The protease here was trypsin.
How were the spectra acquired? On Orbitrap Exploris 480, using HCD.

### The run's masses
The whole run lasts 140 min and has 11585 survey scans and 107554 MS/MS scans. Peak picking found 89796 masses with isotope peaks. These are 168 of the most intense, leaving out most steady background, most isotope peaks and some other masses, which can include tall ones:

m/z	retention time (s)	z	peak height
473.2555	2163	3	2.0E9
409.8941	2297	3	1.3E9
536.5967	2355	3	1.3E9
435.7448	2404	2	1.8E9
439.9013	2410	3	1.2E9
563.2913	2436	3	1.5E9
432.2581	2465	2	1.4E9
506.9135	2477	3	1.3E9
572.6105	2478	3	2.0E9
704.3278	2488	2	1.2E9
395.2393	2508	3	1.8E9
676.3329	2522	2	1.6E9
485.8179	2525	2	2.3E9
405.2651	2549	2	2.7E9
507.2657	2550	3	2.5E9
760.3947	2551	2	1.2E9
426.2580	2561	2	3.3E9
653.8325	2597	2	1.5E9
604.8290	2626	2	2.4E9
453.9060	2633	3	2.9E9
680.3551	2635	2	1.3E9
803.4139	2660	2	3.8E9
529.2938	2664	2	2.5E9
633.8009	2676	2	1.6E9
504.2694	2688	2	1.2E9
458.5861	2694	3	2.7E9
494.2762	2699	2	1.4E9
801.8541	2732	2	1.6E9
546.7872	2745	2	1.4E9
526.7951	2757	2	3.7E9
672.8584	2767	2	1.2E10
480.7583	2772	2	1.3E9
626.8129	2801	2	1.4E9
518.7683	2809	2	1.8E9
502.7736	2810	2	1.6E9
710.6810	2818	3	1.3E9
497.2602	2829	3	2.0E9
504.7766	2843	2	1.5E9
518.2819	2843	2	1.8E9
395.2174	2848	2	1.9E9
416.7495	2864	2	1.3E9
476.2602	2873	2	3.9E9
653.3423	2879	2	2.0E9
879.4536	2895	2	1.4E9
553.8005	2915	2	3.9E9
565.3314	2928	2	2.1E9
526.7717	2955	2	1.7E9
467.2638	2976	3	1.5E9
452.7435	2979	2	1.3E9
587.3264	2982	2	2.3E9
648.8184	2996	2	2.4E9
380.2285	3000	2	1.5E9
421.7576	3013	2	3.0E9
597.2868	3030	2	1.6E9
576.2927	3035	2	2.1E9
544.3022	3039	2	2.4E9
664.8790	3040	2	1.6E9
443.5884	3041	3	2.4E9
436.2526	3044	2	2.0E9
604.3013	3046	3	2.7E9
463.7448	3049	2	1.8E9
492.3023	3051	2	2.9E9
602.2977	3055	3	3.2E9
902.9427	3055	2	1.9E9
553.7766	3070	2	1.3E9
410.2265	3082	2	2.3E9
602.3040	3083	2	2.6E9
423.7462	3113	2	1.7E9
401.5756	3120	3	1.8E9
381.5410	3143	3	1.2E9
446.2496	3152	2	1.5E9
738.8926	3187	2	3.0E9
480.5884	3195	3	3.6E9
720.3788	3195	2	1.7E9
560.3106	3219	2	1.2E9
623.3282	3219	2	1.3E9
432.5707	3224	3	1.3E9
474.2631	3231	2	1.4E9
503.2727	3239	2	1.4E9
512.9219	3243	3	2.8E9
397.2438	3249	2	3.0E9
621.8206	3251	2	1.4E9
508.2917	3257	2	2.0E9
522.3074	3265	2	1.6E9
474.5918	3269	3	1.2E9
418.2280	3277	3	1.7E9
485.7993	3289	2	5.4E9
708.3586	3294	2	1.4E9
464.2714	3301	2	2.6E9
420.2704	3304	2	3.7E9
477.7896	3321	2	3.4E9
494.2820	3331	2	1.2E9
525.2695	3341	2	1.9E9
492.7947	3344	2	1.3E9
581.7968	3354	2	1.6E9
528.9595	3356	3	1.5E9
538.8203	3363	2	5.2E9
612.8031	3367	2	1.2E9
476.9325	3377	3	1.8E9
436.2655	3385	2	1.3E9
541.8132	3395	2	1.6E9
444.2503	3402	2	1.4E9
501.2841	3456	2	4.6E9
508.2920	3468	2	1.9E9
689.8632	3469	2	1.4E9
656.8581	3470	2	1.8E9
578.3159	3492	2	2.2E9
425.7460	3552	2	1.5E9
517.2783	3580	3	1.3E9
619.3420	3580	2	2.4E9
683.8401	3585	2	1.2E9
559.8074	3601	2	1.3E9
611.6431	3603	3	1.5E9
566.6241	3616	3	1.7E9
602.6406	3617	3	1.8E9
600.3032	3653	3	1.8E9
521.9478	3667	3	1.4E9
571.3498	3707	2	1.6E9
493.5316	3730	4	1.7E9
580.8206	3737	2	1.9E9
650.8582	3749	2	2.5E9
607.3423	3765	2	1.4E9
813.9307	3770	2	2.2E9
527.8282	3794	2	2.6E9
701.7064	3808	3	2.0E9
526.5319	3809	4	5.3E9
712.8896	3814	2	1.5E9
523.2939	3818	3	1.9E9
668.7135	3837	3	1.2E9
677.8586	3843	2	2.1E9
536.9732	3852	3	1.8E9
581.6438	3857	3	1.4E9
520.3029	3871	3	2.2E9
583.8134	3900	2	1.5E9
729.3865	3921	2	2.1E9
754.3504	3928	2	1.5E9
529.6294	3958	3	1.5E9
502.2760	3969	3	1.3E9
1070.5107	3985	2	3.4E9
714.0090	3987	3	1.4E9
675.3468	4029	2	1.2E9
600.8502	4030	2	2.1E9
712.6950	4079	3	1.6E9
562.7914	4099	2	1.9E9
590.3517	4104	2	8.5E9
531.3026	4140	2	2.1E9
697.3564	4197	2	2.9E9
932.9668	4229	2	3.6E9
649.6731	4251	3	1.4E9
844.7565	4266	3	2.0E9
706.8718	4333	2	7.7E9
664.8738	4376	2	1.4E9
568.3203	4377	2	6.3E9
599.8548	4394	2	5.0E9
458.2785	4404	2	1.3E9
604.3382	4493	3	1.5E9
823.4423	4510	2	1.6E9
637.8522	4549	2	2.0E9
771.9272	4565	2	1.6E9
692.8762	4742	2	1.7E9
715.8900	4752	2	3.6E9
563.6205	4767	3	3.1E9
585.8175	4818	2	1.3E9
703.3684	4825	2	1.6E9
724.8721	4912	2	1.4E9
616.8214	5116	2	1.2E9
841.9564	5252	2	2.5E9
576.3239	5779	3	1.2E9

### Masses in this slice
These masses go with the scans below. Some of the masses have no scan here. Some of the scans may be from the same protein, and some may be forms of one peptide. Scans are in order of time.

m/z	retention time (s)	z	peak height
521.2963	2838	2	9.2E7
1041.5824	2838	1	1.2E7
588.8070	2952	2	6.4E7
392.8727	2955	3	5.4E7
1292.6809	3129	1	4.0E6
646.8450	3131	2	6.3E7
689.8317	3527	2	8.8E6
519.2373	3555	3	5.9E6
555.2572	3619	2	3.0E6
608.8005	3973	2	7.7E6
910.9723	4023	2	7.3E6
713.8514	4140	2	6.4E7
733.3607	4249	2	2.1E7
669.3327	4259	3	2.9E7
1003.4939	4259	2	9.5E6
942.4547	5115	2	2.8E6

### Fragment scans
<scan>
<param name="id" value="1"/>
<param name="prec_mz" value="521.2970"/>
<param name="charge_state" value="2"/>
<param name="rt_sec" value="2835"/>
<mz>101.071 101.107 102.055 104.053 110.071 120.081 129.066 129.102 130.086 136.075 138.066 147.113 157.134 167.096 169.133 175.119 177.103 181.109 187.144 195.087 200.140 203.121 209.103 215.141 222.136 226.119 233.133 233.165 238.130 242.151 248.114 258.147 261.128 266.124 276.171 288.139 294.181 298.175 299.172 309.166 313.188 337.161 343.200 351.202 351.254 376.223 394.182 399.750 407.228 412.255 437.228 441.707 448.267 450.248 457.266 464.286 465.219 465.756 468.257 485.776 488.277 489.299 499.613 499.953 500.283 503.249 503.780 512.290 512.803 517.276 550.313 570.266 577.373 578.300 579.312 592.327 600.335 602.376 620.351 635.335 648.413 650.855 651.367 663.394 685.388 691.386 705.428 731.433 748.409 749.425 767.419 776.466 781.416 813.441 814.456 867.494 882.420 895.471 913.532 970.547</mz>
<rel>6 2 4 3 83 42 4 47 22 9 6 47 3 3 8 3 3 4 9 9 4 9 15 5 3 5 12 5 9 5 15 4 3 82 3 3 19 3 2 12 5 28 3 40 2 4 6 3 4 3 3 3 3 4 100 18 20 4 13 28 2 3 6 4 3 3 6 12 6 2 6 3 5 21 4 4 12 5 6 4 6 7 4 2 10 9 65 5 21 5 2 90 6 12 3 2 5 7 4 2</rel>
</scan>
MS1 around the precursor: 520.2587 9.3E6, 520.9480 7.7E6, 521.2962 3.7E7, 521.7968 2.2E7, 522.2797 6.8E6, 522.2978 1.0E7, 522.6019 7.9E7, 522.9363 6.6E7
Ions assigned:
| m/z | ion |
|---|---|
| 147.113 | y1 +K |
| 294.181 | y2 +F |
| 351.202 | y3 +G |
| 464.286 | y4 +I |
| 577.373 | y5 +I |
| 648.413 | y6 +A |
| 705.428 | y7 +G |
| 776.466 | y8 +A |
| 913.532 | y9 +H |
| 457.266 | y9^2 |
| 970.547 | y10 +G |
| 485.776 | y10^2 |
| 129.066 | b2 +AG |
| 266.124 | b3 +H |
| 337.161 | b4 +A |
| 394.182 | b5 +G |
| 465.219 | b6 +A |
| 578.300 | b7 +I |
| 691.386 | b8 +I |
| 748.409 | b9 +G |
| 895.471 | b10 +F |
| 129.102 | y1-18 |
| 130.086 | y1-17 |
| 276.171 | y2-18 |
| 248.114 | b3-18 |
| 101.071 | a2 |
| 238.130 | a3 |
| 309.166 | a4 |
| 437.228 | a6 |
| 663.394 | a8 |
| 512.290 | precursor-18^2 |
| 181.109 | int(HA-28) |
| 195.087 | int(GH) |
| 209.103 | int(HA) |
| 242.151 | int(GAI) |
| 313.188 | int(AGAI) |
| 101.107 | imm K |
| 110.071 | imm H |
| 120.081 | imm F |
Hits:
  AGHAGAIIGFK - very strong

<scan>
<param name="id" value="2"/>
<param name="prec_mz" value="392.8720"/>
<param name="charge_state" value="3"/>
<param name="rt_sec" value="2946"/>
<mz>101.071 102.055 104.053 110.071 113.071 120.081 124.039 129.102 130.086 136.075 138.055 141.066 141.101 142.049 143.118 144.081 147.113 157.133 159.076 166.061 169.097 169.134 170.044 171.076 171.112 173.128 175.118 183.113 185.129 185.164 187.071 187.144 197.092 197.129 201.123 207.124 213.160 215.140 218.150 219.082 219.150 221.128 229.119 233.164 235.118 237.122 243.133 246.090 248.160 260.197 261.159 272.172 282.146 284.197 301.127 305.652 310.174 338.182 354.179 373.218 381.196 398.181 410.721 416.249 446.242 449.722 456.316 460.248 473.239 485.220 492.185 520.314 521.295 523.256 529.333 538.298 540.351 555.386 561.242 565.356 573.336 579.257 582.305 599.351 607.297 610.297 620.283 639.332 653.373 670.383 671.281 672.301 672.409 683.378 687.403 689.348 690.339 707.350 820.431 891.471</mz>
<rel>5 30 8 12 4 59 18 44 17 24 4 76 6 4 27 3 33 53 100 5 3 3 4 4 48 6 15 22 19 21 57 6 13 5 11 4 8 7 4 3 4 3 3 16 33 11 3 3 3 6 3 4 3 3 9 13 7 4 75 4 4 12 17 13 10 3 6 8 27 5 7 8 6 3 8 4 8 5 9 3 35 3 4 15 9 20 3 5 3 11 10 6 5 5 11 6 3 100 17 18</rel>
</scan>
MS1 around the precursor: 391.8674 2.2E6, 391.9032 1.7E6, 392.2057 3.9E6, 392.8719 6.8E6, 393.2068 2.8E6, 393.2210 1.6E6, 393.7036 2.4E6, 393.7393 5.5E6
Ions assigned:
| m/z | ion |
|---|---|
| 147.113 | y1 +K |
| 310.174 | y2 +Y |
| 473.239 | y3 +Y |
| 237.122 | y3^2 |
| 610.297 | y4 +H |
| 305.652 | y4^2 |
| 707.350 | y5 +P |
| 354.179 | y5^2 |
| 820.431 | y6 +L |
| 410.721 | y6^2 |
| 891.471 | y7 +A |
| 446.242 | y7^2 |
| 187.071 | b2 +GE |
| 129.102 | y1-18 |
| 130.086 | y1-17 |
| 159.076 | a2 |
| 284.197 | int(VAL) |
| 398.181 | int(PHY) |
| 561.242 | int(PHYY) |
| 102.055 | imm E |
| 110.071 | imm H |
| 136.075 | imm Y |
Hits:
  GEVALPHYYK - very strong

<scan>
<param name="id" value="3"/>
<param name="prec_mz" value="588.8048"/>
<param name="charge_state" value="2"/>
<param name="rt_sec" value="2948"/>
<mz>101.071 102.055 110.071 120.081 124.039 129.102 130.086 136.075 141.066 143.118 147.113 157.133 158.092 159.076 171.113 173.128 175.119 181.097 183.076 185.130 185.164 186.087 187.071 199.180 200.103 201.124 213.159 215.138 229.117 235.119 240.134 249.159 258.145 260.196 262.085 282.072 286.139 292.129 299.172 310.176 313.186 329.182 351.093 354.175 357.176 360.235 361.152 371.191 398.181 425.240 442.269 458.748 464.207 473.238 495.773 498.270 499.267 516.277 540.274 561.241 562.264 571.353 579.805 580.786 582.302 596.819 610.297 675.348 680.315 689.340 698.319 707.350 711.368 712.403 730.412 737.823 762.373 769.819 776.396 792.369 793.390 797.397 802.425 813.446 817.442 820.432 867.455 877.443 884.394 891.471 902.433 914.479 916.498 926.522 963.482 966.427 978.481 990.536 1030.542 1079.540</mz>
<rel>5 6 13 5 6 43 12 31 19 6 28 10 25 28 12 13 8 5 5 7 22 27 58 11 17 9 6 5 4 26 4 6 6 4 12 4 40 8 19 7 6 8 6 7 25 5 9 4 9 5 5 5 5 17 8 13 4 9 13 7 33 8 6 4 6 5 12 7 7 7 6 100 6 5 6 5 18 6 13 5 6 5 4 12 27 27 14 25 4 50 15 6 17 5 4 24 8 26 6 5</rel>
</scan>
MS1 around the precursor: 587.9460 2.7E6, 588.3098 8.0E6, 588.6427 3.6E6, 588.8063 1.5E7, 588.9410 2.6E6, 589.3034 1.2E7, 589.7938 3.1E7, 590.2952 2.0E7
The same neutral mass as scan 2, at another charge and at about the same time. Recurring here: that scan's y1, y2, y3, y4, y5, y5^2, y6 and y7.
Ions assigned:
| m/z | ion |
|---|---|
| 147.113 | y1 +K |
| 310.176 | y2 +Y |
| 473.238 | y3 +Y |
| 610.297 | y4 +H |
| 707.350 | y5 +P |
| 354.175 | y5^2 |
| 820.432 | y6 +L |
| 891.471 | y7 +A |
| 990.536 | y8 +V |
| 495.773 | y8^2 |
| 187.071 | b2 +GE |
| 286.139 | b3 +V |
| 357.176 | b4 +A |
| 129.102 | y1-18 |
| 130.086 | y1-17 |
| 159.076 | a2 |
| 258.145 | a3 |
| 329.182 | a4 |
| 579.805 | precursor-18^2 |
| 398.181 | int(PHY) |
| 561.241 | int(PHYY) |
| 102.055 | imm E |
| 110.071 | imm H |
| 136.075 | imm Y |
Hits:
  GEVALPHYYK - very strong
Probably co-isolated: NALTTLPM(+15.99)GGGK, 2+, precursor 588.31. Ions: b2 186.087, b3 299.172, y6 562.264, y7 675.348, y8 776.396, y9 877.443

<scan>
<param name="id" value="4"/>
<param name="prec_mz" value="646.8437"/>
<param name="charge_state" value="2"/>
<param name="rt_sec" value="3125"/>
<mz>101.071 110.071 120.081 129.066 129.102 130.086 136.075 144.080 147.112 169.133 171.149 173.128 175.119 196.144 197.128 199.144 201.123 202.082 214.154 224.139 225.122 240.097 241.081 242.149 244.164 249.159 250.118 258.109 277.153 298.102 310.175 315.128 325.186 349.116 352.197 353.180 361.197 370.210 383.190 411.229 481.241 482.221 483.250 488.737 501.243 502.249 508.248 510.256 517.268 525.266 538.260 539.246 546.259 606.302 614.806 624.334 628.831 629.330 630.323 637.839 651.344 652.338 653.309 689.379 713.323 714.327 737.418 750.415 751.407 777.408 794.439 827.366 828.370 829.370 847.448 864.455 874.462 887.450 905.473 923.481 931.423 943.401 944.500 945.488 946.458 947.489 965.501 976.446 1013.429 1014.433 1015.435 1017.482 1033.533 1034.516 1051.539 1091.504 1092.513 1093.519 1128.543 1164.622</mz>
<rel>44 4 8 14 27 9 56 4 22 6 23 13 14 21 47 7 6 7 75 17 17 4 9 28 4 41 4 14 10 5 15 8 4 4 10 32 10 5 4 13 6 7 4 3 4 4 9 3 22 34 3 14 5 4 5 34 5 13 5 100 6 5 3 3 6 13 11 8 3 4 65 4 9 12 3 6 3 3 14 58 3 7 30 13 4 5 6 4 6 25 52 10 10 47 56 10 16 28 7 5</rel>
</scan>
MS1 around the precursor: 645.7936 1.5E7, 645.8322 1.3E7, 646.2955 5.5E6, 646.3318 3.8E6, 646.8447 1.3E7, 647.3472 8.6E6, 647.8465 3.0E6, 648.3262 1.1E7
Ions assigned:
| m/z | ion |
|---|---|
| 147.112 | y1 +K |
| 310.175 | y2 +Y |
| 525.266 | y4 +NT |
| 624.334 | y5 +V |
| 737.418 | y6 +L |
| 794.439 | y7 +G |
| 923.481 | y8 +E |
| 1051.539 | y9 +Q |
| 1164.622 | y10 +I |
| 242.149 | b2 +QI |
| 370.210 | b3 +Q |
| 129.102 | y1-18 |
| 130.086 | y1-17 |
| 777.408 | y7-17 |
| 905.473 | y8-18 |
| 1033.533 | y9-18 |
| 1034.516 | y9-17 |
| 517.268 | y9-18^2 |
| 224.139 | b2-18 |
| 225.122 | b2-17 |
| 352.197 | b3-18 |
| 353.180 | b3-17 |
| 481.241 | b4-18 |
| 482.221 | b4-17 |
| 538.260 | b5-18 |
| 539.246 | b5-17 |
| 651.344 | b6-18 |
| 750.415 | b7-18 |
| 864.455 | b8-18 |
| 965.501 | b9-18 |
| 101.071 | a1 |
| 214.154 | a2 |
| 637.839 | precursor-18^2 |
| 240.097 | int(QE-18) |
| 258.109 | int(QE) |
| 315.128 | int(QEG) |
| 136.075 | imm Y |
Hits:
  QIQEGLVNTYK - very strong
Probably co-isolated: YIADNPDYYR, 2+, precursor 645.29. Ions: y1 175.119, b2 277.153, y3 501.243, y5 713.323, y6 827.366, y8 1013.429

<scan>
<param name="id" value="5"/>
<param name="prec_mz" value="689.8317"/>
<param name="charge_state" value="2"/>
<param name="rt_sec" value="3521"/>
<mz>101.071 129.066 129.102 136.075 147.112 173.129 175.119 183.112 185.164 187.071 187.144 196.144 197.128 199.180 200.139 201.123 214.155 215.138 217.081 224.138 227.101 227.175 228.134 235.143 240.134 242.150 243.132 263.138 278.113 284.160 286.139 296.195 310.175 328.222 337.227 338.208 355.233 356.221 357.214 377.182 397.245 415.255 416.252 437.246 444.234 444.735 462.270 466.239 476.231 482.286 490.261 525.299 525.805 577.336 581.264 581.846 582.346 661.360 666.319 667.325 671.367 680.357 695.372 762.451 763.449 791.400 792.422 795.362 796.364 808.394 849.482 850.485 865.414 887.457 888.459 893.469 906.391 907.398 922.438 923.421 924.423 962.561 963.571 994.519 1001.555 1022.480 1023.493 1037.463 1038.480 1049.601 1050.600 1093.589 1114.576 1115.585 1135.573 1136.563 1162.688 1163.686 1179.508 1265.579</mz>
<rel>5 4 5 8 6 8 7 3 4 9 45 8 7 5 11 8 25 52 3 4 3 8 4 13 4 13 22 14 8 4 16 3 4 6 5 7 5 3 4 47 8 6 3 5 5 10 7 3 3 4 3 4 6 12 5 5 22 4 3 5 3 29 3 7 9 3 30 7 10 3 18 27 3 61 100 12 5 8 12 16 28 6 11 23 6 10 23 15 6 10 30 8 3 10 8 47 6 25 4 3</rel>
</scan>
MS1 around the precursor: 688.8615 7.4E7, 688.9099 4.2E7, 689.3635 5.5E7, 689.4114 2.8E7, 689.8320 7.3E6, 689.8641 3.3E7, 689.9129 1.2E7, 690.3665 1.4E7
Ions assigned:
| m/z | ion |
|---|---|
| 175.119 | y1 +R |
| 466.239 | y3 +QY |
| 581.264 | y4 +D |
| 808.394 | y6 +NL |
| 865.414 | y7 +G |
| 922.438 | y8 +G |
| 1037.463 | y9 +D |
| 1265.579 | y11 +EV |
| 243.132 | b2 +IE |
| 215.138 | a2 |
| 101.071 | imm Q |
| 136.075 | imm Y |
Hits:
  IEVDGGNLDQYR - strong
Probably co-isolated: TILSISGKPGLYK, 2+, precursor 688.91. Ions: y1 147.112, y2 310.175, b3 328.222, b4 415.255, y5 577.336, y7 762.451, y8 849.482, y9 962.561, y10 1049.601, y11 1162.688

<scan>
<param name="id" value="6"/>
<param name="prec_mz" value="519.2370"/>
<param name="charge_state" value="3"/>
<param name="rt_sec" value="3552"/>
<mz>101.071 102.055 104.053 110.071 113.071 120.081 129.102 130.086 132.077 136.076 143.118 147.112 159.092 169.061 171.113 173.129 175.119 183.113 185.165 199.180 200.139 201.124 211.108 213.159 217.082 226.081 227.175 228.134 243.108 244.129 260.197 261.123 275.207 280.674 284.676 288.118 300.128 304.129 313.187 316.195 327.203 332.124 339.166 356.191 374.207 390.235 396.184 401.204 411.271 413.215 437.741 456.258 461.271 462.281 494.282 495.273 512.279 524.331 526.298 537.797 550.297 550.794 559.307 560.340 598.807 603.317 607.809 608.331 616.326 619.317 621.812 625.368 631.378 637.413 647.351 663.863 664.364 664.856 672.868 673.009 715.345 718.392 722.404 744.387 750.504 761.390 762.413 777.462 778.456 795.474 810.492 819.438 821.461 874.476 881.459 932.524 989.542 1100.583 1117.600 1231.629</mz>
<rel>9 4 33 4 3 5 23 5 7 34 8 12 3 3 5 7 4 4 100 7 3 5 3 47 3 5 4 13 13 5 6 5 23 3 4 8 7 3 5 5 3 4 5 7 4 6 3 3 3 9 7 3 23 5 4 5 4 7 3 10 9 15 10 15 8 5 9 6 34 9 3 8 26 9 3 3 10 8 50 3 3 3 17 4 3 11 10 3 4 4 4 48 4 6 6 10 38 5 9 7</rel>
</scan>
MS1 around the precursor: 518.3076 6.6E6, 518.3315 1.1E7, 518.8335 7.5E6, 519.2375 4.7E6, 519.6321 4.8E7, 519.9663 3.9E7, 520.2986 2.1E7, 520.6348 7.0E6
Ions assigned:
| m/z | ion |
|---|---|
| 147.112 | y1 +K |
| 456.258 | y4 +TAH |
| 619.317 | y5 +Y |
| 718.392 | y6 +V |
| 881.459 | y7 +Y |
| 129.102 | y1-18 |
| 130.086 | y1-17 |
| 101.071 | imm Q |
| 104.053 | imm M |
| 110.071 | imm H |
| 136.076 | imm Y |
| 159.092 | imm W |
Hits:
  MGDGWQYVYTAHK - strong
Probably co-isolated: IVINQGLGMAVADKK, 3+, precursor 519.63. Ions: b2 213.159, y2 275.207, y3 390.235, y4 461.271, y5 560.340, b6 625.368, y6 631.378, b8 795.474, y8 819.438, y9 932.524, y10 989.542, y11 1117.600

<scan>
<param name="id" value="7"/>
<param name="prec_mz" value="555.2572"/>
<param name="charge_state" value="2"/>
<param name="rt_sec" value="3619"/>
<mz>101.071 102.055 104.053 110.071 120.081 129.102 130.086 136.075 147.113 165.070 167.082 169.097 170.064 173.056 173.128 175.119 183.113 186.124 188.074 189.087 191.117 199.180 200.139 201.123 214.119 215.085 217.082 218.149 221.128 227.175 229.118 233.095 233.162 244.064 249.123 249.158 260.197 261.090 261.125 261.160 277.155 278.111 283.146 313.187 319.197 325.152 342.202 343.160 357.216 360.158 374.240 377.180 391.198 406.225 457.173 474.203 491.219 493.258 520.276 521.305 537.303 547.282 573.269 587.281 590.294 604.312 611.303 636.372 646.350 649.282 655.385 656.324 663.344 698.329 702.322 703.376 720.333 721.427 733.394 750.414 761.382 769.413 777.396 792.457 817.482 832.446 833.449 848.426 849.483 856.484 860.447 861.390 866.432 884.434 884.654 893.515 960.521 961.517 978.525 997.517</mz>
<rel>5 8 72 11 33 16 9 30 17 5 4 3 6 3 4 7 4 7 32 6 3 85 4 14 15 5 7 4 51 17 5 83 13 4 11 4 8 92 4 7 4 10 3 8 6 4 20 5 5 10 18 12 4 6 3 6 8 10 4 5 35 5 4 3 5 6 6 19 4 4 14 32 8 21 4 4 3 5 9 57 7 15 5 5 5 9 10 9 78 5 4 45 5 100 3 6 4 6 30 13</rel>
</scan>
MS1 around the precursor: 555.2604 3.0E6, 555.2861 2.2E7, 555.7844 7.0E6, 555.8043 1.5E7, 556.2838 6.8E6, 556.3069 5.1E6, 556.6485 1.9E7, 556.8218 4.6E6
Ions assigned:
| m/z | ion |
|---|---|
| 175.119 | y1 +R |
| 698.329 | y5 |
| 861.390 | y6 +Y |
| 249.123 | b2 +TF |
| 221.128 | a2 |
| 120.081 | imm F |
| 136.075 | imm Y |
Hits:
  TFYSC(+57.02)LYR - strong
Probably co-isolated: MEVNVYNIK, 2+, precursor 555.29. Ions: y1 147.113, y2 260.197, b2 261.090, b3 360.158, y3 374.240, b4 474.203, y4 537.303, b5 573.269, y5 636.372, y6 750.414, y7 849.483, y8 978.525

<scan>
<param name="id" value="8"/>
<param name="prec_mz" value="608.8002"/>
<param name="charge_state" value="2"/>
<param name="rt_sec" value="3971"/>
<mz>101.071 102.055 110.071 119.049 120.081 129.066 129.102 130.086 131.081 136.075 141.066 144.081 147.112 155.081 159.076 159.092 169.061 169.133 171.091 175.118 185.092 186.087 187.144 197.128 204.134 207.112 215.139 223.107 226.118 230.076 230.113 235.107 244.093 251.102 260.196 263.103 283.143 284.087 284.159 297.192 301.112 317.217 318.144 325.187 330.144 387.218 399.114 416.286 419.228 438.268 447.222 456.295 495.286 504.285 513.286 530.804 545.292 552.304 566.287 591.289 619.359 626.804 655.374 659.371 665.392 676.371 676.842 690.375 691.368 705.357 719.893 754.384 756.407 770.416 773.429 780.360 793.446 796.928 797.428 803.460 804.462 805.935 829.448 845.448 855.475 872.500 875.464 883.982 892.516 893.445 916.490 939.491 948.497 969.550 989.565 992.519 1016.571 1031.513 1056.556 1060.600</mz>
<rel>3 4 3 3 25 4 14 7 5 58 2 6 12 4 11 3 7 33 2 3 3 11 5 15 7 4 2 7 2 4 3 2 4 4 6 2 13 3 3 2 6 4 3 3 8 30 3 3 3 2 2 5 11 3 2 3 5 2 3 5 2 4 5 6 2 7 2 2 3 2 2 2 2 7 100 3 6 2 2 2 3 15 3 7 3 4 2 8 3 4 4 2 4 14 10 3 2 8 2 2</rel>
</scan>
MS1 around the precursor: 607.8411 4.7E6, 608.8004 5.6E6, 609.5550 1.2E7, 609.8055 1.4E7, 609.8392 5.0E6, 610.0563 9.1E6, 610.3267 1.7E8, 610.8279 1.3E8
Ions assigned:
| m/z | ion |
|---|---|
| 147.112 | y1 +K |
| 204.134 | y2 +G |
| 317.217 | y3 +L |
| 416.286 | y4 +V |
| 659.371 | y6 +NE |
| 845.448 | y7 +W |
| 916.490 | y8 +A |
| 1031.513 | y9 +D |
| 186.087 | b2 +GQ |
| 301.112 | b3 +D |
| 129.102 | y1-18 |
| 130.086 | y1-17 |
| 169.061 | b2-17 |
| 284.087 | b3-17 |
| 101.071 | imm Q |
| 102.055 | imm E |
| 159.092 | imm W |
Hits:
  GQDAWNEVLGK - strong

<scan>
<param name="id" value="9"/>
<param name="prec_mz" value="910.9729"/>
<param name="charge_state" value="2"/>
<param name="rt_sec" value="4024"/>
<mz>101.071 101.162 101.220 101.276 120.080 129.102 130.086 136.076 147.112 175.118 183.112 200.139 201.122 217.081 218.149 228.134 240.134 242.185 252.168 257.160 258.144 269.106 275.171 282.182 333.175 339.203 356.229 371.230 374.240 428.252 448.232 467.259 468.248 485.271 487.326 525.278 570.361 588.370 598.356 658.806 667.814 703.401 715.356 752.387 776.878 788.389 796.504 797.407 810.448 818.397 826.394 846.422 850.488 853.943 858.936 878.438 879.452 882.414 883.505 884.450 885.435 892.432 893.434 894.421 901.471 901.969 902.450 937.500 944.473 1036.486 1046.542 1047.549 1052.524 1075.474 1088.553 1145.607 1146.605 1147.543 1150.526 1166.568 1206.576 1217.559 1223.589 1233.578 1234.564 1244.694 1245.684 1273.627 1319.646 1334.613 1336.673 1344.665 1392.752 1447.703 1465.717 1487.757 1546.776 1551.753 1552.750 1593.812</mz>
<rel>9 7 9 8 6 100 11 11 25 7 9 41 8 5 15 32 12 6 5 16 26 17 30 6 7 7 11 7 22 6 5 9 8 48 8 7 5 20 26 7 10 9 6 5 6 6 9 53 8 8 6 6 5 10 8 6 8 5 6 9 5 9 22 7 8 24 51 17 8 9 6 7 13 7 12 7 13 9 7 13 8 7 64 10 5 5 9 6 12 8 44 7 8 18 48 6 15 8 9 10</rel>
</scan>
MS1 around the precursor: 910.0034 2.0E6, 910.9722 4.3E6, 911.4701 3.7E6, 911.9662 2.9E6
Ions assigned:
| m/z | ion |
|---|---|
| 147.112 | y1 +K |
| 275.171 | y2 +Q |
| 374.240 | y3 +V |
| 487.326 | y4 +L |
| 588.370 | y5 +T |
| 703.401 | y6 +D |
| 937.500 | y8 +SF |
| 1052.524 | y9 +D |
| 1166.568 | y10 +N |
| 1223.589 | y11 +G |
| 1336.673 | y12 +L |
| 1465.717 | y13 +E |
| 1593.812 | y14 +K |
| 797.407 | y14^2 |
| 853.943 | y15^2 +L |
| 228.134 | b2 +NL |
| 356.229 | b3 +K |
| 485.271 | b4 +E |
| 598.356 | b5 +L |
| 884.450 | b8 +GND |
| 1233.578 | b11 +SFD |
| 1334.613 | b12 +T |
| 667.814 | b12^2 |
| 1447.703 | b13 +L |
| 1546.776 | b14 +V |
| 129.102 | y1-18 |
| 130.086 | y1-17 |
| 257.160 | y2-18 |
| 258.144 | y2-17 |
| 570.361 | y5-18 |
| 1319.646 | y12-17 |
| 339.203 | b3-17 |
| 467.259 | b4-18 |
| 468.248 | b4-17 |
| 752.387 | b7-17 |
| 658.806 | b12-18^2 |
| 715.356 | b13-18^2 |
| 200.139 | a2 |
| 901.969 | precursor-18^2 |
| 217.081 | int(DT) |
| 242.185 | int(LK) |
| 371.230 | int(LKE) |
| 428.252 | int(KELG) |
| 101.071 | imm Q |
| 120.080 | imm F |
Hits:
  NLKELGNDSFDTLVQK - very strong

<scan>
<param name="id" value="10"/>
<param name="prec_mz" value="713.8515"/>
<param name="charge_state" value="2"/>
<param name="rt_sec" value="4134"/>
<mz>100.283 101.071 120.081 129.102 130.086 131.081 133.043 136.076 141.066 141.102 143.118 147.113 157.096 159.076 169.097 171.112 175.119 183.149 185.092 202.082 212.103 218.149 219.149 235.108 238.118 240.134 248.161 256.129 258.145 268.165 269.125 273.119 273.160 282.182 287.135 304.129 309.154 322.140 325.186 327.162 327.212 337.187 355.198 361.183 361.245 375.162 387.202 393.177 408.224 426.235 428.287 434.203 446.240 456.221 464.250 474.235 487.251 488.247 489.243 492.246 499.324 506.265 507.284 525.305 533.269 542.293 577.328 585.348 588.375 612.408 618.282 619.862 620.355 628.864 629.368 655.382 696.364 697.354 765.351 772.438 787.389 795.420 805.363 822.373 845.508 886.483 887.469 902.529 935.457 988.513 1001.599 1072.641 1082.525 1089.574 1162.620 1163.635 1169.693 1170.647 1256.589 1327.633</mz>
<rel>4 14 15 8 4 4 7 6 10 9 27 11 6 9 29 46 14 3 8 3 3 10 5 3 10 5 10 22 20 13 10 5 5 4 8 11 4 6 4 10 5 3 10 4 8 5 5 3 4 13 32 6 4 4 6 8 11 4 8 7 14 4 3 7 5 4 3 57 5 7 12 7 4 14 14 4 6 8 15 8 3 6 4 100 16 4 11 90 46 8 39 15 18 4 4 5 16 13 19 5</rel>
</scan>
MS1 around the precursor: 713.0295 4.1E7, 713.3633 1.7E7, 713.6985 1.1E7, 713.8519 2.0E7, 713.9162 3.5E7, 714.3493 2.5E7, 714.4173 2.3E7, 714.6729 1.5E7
Ions assigned:
| m/z | ion |
|---|---|
| 175.119 | y1 +R |
| 361.183 | y3 +AD |
| 489.243 | y4 +Q |
| 618.282 | y5 +E |
| 765.351 | y6 +F |
| 822.373 | y7 +G |
| 935.457 | y8 +I |
| 1082.525 | y9 +F |
| 1256.589 | y11 +SS |
| 1327.633 | y12 +A |
| 171.112 | b2 +VA |
| 258.145 | b3 +S |
| 492.246 | b5 +SF |
| 273.119 | y2-17 |
| 240.134 | b3-18 |
| 327.162 | b4-18 |
| 474.235 | b5-18 |
| 143.118 | a2 |
| 464.250 | a5 |
| 304.129 | int(SSF-18) |
| 322.140 | int(SSF) |
| 393.177 | int(ASSF) |
| 101.071 | imm Q |
| 120.081 | imm F |
Hits:
  VASSFIGFEQADR - very strong
Probably co-isolated: VASPAVGGSINIITK, 2+, precursor 713.92. Ions: y1 147.113, y2 248.161, b4 355.198, y3 361.245, b5 426.235, b6 525.305, y5 588.375, y8 845.508, y9 902.529, y10 1001.599, y11 1072.641, y12 1169.693

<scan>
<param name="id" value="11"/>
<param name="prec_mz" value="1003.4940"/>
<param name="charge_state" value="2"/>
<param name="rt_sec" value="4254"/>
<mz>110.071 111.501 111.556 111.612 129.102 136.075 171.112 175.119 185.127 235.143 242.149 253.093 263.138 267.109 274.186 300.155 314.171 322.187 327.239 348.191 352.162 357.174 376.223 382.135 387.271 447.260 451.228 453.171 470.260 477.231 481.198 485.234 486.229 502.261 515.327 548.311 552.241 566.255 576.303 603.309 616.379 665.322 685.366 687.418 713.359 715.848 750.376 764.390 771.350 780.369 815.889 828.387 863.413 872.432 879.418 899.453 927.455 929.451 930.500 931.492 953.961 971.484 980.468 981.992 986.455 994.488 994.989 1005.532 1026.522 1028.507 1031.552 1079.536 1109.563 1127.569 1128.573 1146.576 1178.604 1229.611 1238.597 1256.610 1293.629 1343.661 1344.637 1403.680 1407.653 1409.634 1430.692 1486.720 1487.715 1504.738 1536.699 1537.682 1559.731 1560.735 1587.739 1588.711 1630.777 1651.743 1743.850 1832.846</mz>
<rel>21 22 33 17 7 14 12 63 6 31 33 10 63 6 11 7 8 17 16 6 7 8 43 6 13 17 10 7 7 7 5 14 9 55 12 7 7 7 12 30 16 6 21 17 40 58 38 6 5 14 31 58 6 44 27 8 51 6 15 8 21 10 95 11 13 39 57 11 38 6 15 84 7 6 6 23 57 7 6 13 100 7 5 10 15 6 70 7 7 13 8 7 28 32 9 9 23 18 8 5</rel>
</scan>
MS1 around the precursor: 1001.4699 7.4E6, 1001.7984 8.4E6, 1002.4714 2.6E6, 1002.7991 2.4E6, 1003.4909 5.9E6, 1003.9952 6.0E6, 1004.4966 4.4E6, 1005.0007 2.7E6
Ions assigned:
| m/z | ion |
|---|---|
| 175.119 | y1 +R |
| 502.261 | y4 +PTE |
| 603.309 | y5 +T |
| 750.376 | y6 +F |
| 879.418 | y7 +E |
| 980.468 | y8 +T |
| 1079.536 | y9 +V |
| 1178.604 | y10 +V |
| 1293.629 | y11 +D |
| 1430.692 | y12 +H |
| 715.848 | y12^2 |
| 1559.731 | y13 +E |
| 780.369 | y13^2 |
| 1630.777 | y14 +A |
| 815.889 | y14^2 |
| 1743.850 | y15 +L |
| 872.432 | y15^2 |
| 953.961 | y16^2 +Y |
| 263.138 | b2 +VY |
| 376.223 | b3 +L |
| 447.260 | b4 +A |
| 576.303 | b5 +E |
| 713.359 | b6 +H |
| 828.387 | b7 +D |
| 927.455 | b8 +V |
| 1026.522 | b9 +V |
| 1127.569 | b10 +T |
| 1256.610 | b11 +E |
| 1403.680 | b12 +F |
| 1504.738 | b13 +T |
| 485.234 | y4-17 |
| 1109.563 | b10-18 |
| 1238.597 | b11-18 |
| 1486.720 | b13-18 |
| 235.143 | a2 |
| 548.311 | a5 |
| 685.366 | a6 |
| 994.488 | precursor-18^2 |
| 994.989 | precursor-17^2 |
| 185.127 | int(LA) |
| 253.093 | int(HD) |
| 267.109 | int(EH) |
| 300.155 | int(TPT) |
| 314.171 | int(LAE) |
| 348.191 | int(YLA) |
| 352.162 | int(HDV) |
| 382.135 | int(EHD) |
| 451.228 | int(LAEH) |
| 453.171 | int(AEHD) |
| 477.231 | int(YLAE) |
| 110.071 | imm H |
| 136.075 | imm Y |
| 1128.573 | b10 isotope |
| 1487.715 | b13-18 isotope |
| 1560.735 | y13 isotope |
Hits:
  VYLAEHDVVTEFTPTER - very strong

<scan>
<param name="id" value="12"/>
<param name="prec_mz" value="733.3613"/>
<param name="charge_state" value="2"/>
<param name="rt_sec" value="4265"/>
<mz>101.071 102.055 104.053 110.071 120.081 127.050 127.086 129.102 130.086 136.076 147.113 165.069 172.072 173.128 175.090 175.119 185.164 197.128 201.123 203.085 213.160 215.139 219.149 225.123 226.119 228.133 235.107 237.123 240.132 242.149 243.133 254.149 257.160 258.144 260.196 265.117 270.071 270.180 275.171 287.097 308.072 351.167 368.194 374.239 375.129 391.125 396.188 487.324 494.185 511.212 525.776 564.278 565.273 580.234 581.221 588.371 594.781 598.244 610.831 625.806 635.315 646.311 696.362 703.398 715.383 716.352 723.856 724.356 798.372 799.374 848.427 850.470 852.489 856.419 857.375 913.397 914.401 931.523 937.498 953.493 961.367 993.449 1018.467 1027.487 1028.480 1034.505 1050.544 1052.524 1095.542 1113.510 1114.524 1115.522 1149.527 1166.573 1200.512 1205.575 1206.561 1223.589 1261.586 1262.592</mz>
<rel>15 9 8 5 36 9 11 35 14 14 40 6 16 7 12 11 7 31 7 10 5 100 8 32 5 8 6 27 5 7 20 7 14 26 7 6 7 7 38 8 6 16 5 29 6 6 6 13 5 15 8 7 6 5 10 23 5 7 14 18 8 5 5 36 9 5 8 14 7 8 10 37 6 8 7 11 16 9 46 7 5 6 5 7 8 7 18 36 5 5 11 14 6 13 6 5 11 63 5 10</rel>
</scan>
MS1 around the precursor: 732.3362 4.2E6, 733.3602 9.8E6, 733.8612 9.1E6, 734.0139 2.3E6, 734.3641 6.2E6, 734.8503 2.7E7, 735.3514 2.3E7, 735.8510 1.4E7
Compared with scan 9, the neutral mass is about 355.22 Da lighter. Shared peaks include that scan's y3, y4, y5, y6, y8, y9, y10 and y11. Moved by the same mass: scan 9's b5 to 243.133 (b2 here).
Ions assigned:
| m/z | ion |
|---|---|
| 147.113 | y1 +K |
| 275.171 | y2 +Q |
| 374.239 | y3 +V |
| 487.324 | y4 +L |
| 588.371 | y5 +T |
| 703.398 | y6 +D |
| 850.470 | y7 +F |
| 937.498 | y8 +S |
| 1052.524 | y9 +D |
| 1166.573 | y10 +N |
| 1223.589 | y11 +G |
| 243.133 | b2 +EL |
| 129.102 | y1-18 |
| 130.086 | y1-17 |
| 257.160 | y2-18 |
| 258.144 | y2-17 |
| 1034.505 | y9-18 |
| 1205.575 | y11-18 |
| 1206.561 | y11-17 |
| 225.123 | b2-18 |
| 396.188 | b4-18 |
| 511.212 | b5-18 |
| 598.244 | b6-18 |
| 102.055 | a1 |
| 215.139 | a2 |
| 724.356 | precursor-18^2 |
| 172.072 | int(GN) |
| 185.164 | int(LV-28) |
| 213.160 | int(LV) |
| 228.133 | int(VQ) |
| 235.107 | int(SF) |
| 287.097 | int(GND) |
| 101.071 | imm Q |
| 120.081 | imm F |
Hits:
  ELGNDSFDTLVQK - very strong

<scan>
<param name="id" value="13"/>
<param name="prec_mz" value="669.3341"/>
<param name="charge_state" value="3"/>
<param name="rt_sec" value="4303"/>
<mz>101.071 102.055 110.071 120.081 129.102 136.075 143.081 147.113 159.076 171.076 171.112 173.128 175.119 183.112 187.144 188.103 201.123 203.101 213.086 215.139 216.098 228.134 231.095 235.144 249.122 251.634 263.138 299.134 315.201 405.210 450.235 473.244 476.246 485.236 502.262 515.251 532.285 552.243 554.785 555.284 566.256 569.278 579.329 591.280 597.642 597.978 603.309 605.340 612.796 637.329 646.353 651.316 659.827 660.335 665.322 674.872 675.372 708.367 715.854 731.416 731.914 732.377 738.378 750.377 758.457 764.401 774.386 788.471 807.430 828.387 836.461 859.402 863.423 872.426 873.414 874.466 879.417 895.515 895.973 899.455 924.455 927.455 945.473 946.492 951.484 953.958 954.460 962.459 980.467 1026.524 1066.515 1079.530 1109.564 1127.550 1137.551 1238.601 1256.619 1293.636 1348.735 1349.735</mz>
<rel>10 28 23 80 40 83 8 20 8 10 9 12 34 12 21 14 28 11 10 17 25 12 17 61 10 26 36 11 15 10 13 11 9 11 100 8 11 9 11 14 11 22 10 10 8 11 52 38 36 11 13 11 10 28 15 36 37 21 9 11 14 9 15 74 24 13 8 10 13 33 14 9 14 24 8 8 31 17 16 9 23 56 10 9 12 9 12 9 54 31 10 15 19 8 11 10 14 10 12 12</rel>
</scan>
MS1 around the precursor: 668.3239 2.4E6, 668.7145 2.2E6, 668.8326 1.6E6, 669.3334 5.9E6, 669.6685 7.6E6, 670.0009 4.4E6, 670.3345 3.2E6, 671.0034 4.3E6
Same neutral mass as scan 11, at another charge. The peaks in common include scan 11's y6, y7, y8, y9, y11, y12^2, y15^2 and y16^2.
Ions assigned:
| m/z | ion |
|---|---|
| 175.119 | y1 +R |
| 405.210 | y3 +TE |
| 502.262 | y4 +P |
| 251.634 | y4^2 |
| 603.309 | y5 +T |
| 750.377 | y6 +F |
| 879.417 | y7 +E |
| 980.467 | y8 +T |
| 1079.530 | y9 +V |
| 1293.636 | y11 +DV |
| 715.854 | y12^2 +H |
| 872.426 | y15^2 +LAE |
| 953.958 | y16^2 +Y |
| 263.138 | b2 +VY |
| 828.387 | b7 |
| 927.455 | b8 +V |
| 1026.524 | b9 +V |
| 1256.619 | b11 +TE |
| 485.236 | y4-17 |
| 962.459 | y8-18 |
| 863.423 | y15-18^2 |
| 1109.564 | b10-18 |
| 555.284 | b10-18^2 |
| 1238.601 | b11-18 |
| 235.144 | a2 |
| 899.455 | a8 |
| 173.128 | int(VT-28) |
| 183.112 | int(VT-18) |
| 201.123 | int(VT) |
| 203.101 | int(TE-28) |
| 213.086 | int(TE-18) |
| 231.095 | int(TE) |
| 249.122 | int(FT) |
| 102.055 | imm E |
| 110.071 | imm H |
| 120.081 | imm F |
| 136.075 | imm Y |
| 954.460 | y16^2 isotope |
Hits:
  VYLAEHDVVTEFTPTER - very strong

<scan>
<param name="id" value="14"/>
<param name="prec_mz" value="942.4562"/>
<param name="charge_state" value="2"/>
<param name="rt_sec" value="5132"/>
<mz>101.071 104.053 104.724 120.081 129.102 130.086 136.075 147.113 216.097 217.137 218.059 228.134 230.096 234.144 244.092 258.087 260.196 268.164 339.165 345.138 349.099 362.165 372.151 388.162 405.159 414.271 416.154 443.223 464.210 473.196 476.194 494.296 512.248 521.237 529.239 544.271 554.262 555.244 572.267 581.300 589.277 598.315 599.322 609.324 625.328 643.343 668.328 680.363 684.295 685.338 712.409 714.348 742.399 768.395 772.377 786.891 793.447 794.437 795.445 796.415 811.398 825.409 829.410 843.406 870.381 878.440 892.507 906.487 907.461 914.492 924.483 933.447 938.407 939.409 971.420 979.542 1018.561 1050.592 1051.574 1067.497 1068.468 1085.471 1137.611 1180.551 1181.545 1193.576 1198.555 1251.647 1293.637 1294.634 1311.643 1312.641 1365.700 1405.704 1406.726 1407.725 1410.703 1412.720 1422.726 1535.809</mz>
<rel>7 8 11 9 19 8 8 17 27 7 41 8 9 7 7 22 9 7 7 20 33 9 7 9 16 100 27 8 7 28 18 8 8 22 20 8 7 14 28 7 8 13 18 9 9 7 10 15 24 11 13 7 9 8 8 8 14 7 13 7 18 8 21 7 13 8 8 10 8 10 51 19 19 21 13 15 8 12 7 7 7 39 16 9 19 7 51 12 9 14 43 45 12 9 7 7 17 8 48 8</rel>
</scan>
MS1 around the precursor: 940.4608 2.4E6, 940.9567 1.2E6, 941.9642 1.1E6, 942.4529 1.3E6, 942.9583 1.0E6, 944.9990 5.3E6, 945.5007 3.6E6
Ions assigned:
| m/z | ion |
|---|---|
| 147.113 | y1 +K |
| 260.196 | y2 +L |
| 494.296 | y4 +AY |
| 609.324 | y5 +D |
| 680.363 | y6 +A |
| 793.447 | y7 +L |
| 892.507 | y8 +V |
| 979.542 | y9 +S |
| 1050.592 | y10 +A |
| 1137.611 | y11 +S |
| 1251.647 | y12 +N |
| 1365.700 | y13 +N |
| 1422.726 | y14 +G |
| 1535.809 | y15 +I |
| 218.059 | b2 +GC(+57.02) |
| 349.099 | b3 +M |
| 129.102 | y1-18 |
| 130.086 | y1-17 |
| 1405.704 | y14-17 |
| 825.409 | y16-17^2 |
| 933.447 | precursor-18^2 |
| 405.159 | int(C(+57.02)MI) |
| 104.053 | imm M |
| 136.075 | imm Y |
Hits:
  GC(+57.02)MIGNNSASVLADAYLK - very strong
Probably co-isolated: TNEQVILNTWYGGEMK, 2+, precursor 941.95. Ions: b2 216.097, b3 345.138, b4 473.196, y5 521.237, b5 572.267, y7 870.381, y9 1085.471, y10 1198.555, y11 1311.643, y12 1410.703

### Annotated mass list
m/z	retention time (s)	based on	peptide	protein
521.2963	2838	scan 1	AGHAGAIIGFK	Glycoside hydrolase family 92 protein (A0A415N8F5)
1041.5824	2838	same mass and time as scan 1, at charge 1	AGHAGAIIGFK	Glycoside hydrolase family 92 protein (A0A415N8F5)
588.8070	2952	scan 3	GEVALPHYYK	Glycoside hydrolase family 92 protein (A0A415N8F5)
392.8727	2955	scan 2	GEVALPHYYK	Glycoside hydrolase family 92 protein (A0A415N8F5)
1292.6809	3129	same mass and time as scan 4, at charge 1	QIQEGLVNTYK	Glycoside hydrolase family 92 protein (A0A415N8F5)
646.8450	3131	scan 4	QIQEGLVNTYK	Glycoside hydrolase family 92 protein (A0A415N8F5)
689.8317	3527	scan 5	IEVDGGNLDQYR	Glycoside hydrolase family 92 protein (A0A415N8F5)
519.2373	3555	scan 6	MGDGWQYVYTAHK	Glycoside hydrolase family 92 protein (A0A415N8F5)
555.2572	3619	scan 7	TFYSC(+57.02)LYR	Glycoside hydrolase family 92 protein (A0A415N8F5)
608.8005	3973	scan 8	GQDAWNEVLGK	Glycoside hydrolase family 92 protein (A0A415N8F5)
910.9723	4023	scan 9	NLKELGNDSFDTLVQK	Glycoside hydrolase family 92 protein (A0A415N8F5)
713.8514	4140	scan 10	VASSFIGFEQADR	Glycoside hydrolase family 92 protein (A0A415N8F5)
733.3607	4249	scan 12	ELGNDSFDTLVQK	Glycoside hydrolase family 92 protein (A0A415N8F5)
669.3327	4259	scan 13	VYLAEHDVVTEFTPTER	Glycoside hydrolase family 92 protein (A0A415N8F5)
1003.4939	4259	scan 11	VYLAEHDVVTEFTPTER	Glycoside hydrolase family 92 protein (A0A415N8F5)
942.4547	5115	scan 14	GC(+57.02)MIGNNSASVLADAYLK	Glycoside hydrolase family 92 protein (A0A415N8F5)

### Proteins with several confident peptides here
- Scans 1, 2, 3, 4, 5, 6, 7, 8, 9, 10, 11, 12, 13 and 14: 12 peptides of Glycoside hydrolase family 92 protein (DWZ95_12110, A0A415N8F5, Bacteroides intestinalis). These scans cover residues 63-75, 119-145, 228-238, 249-308, 367-377 and 392-409 of its 759 residues.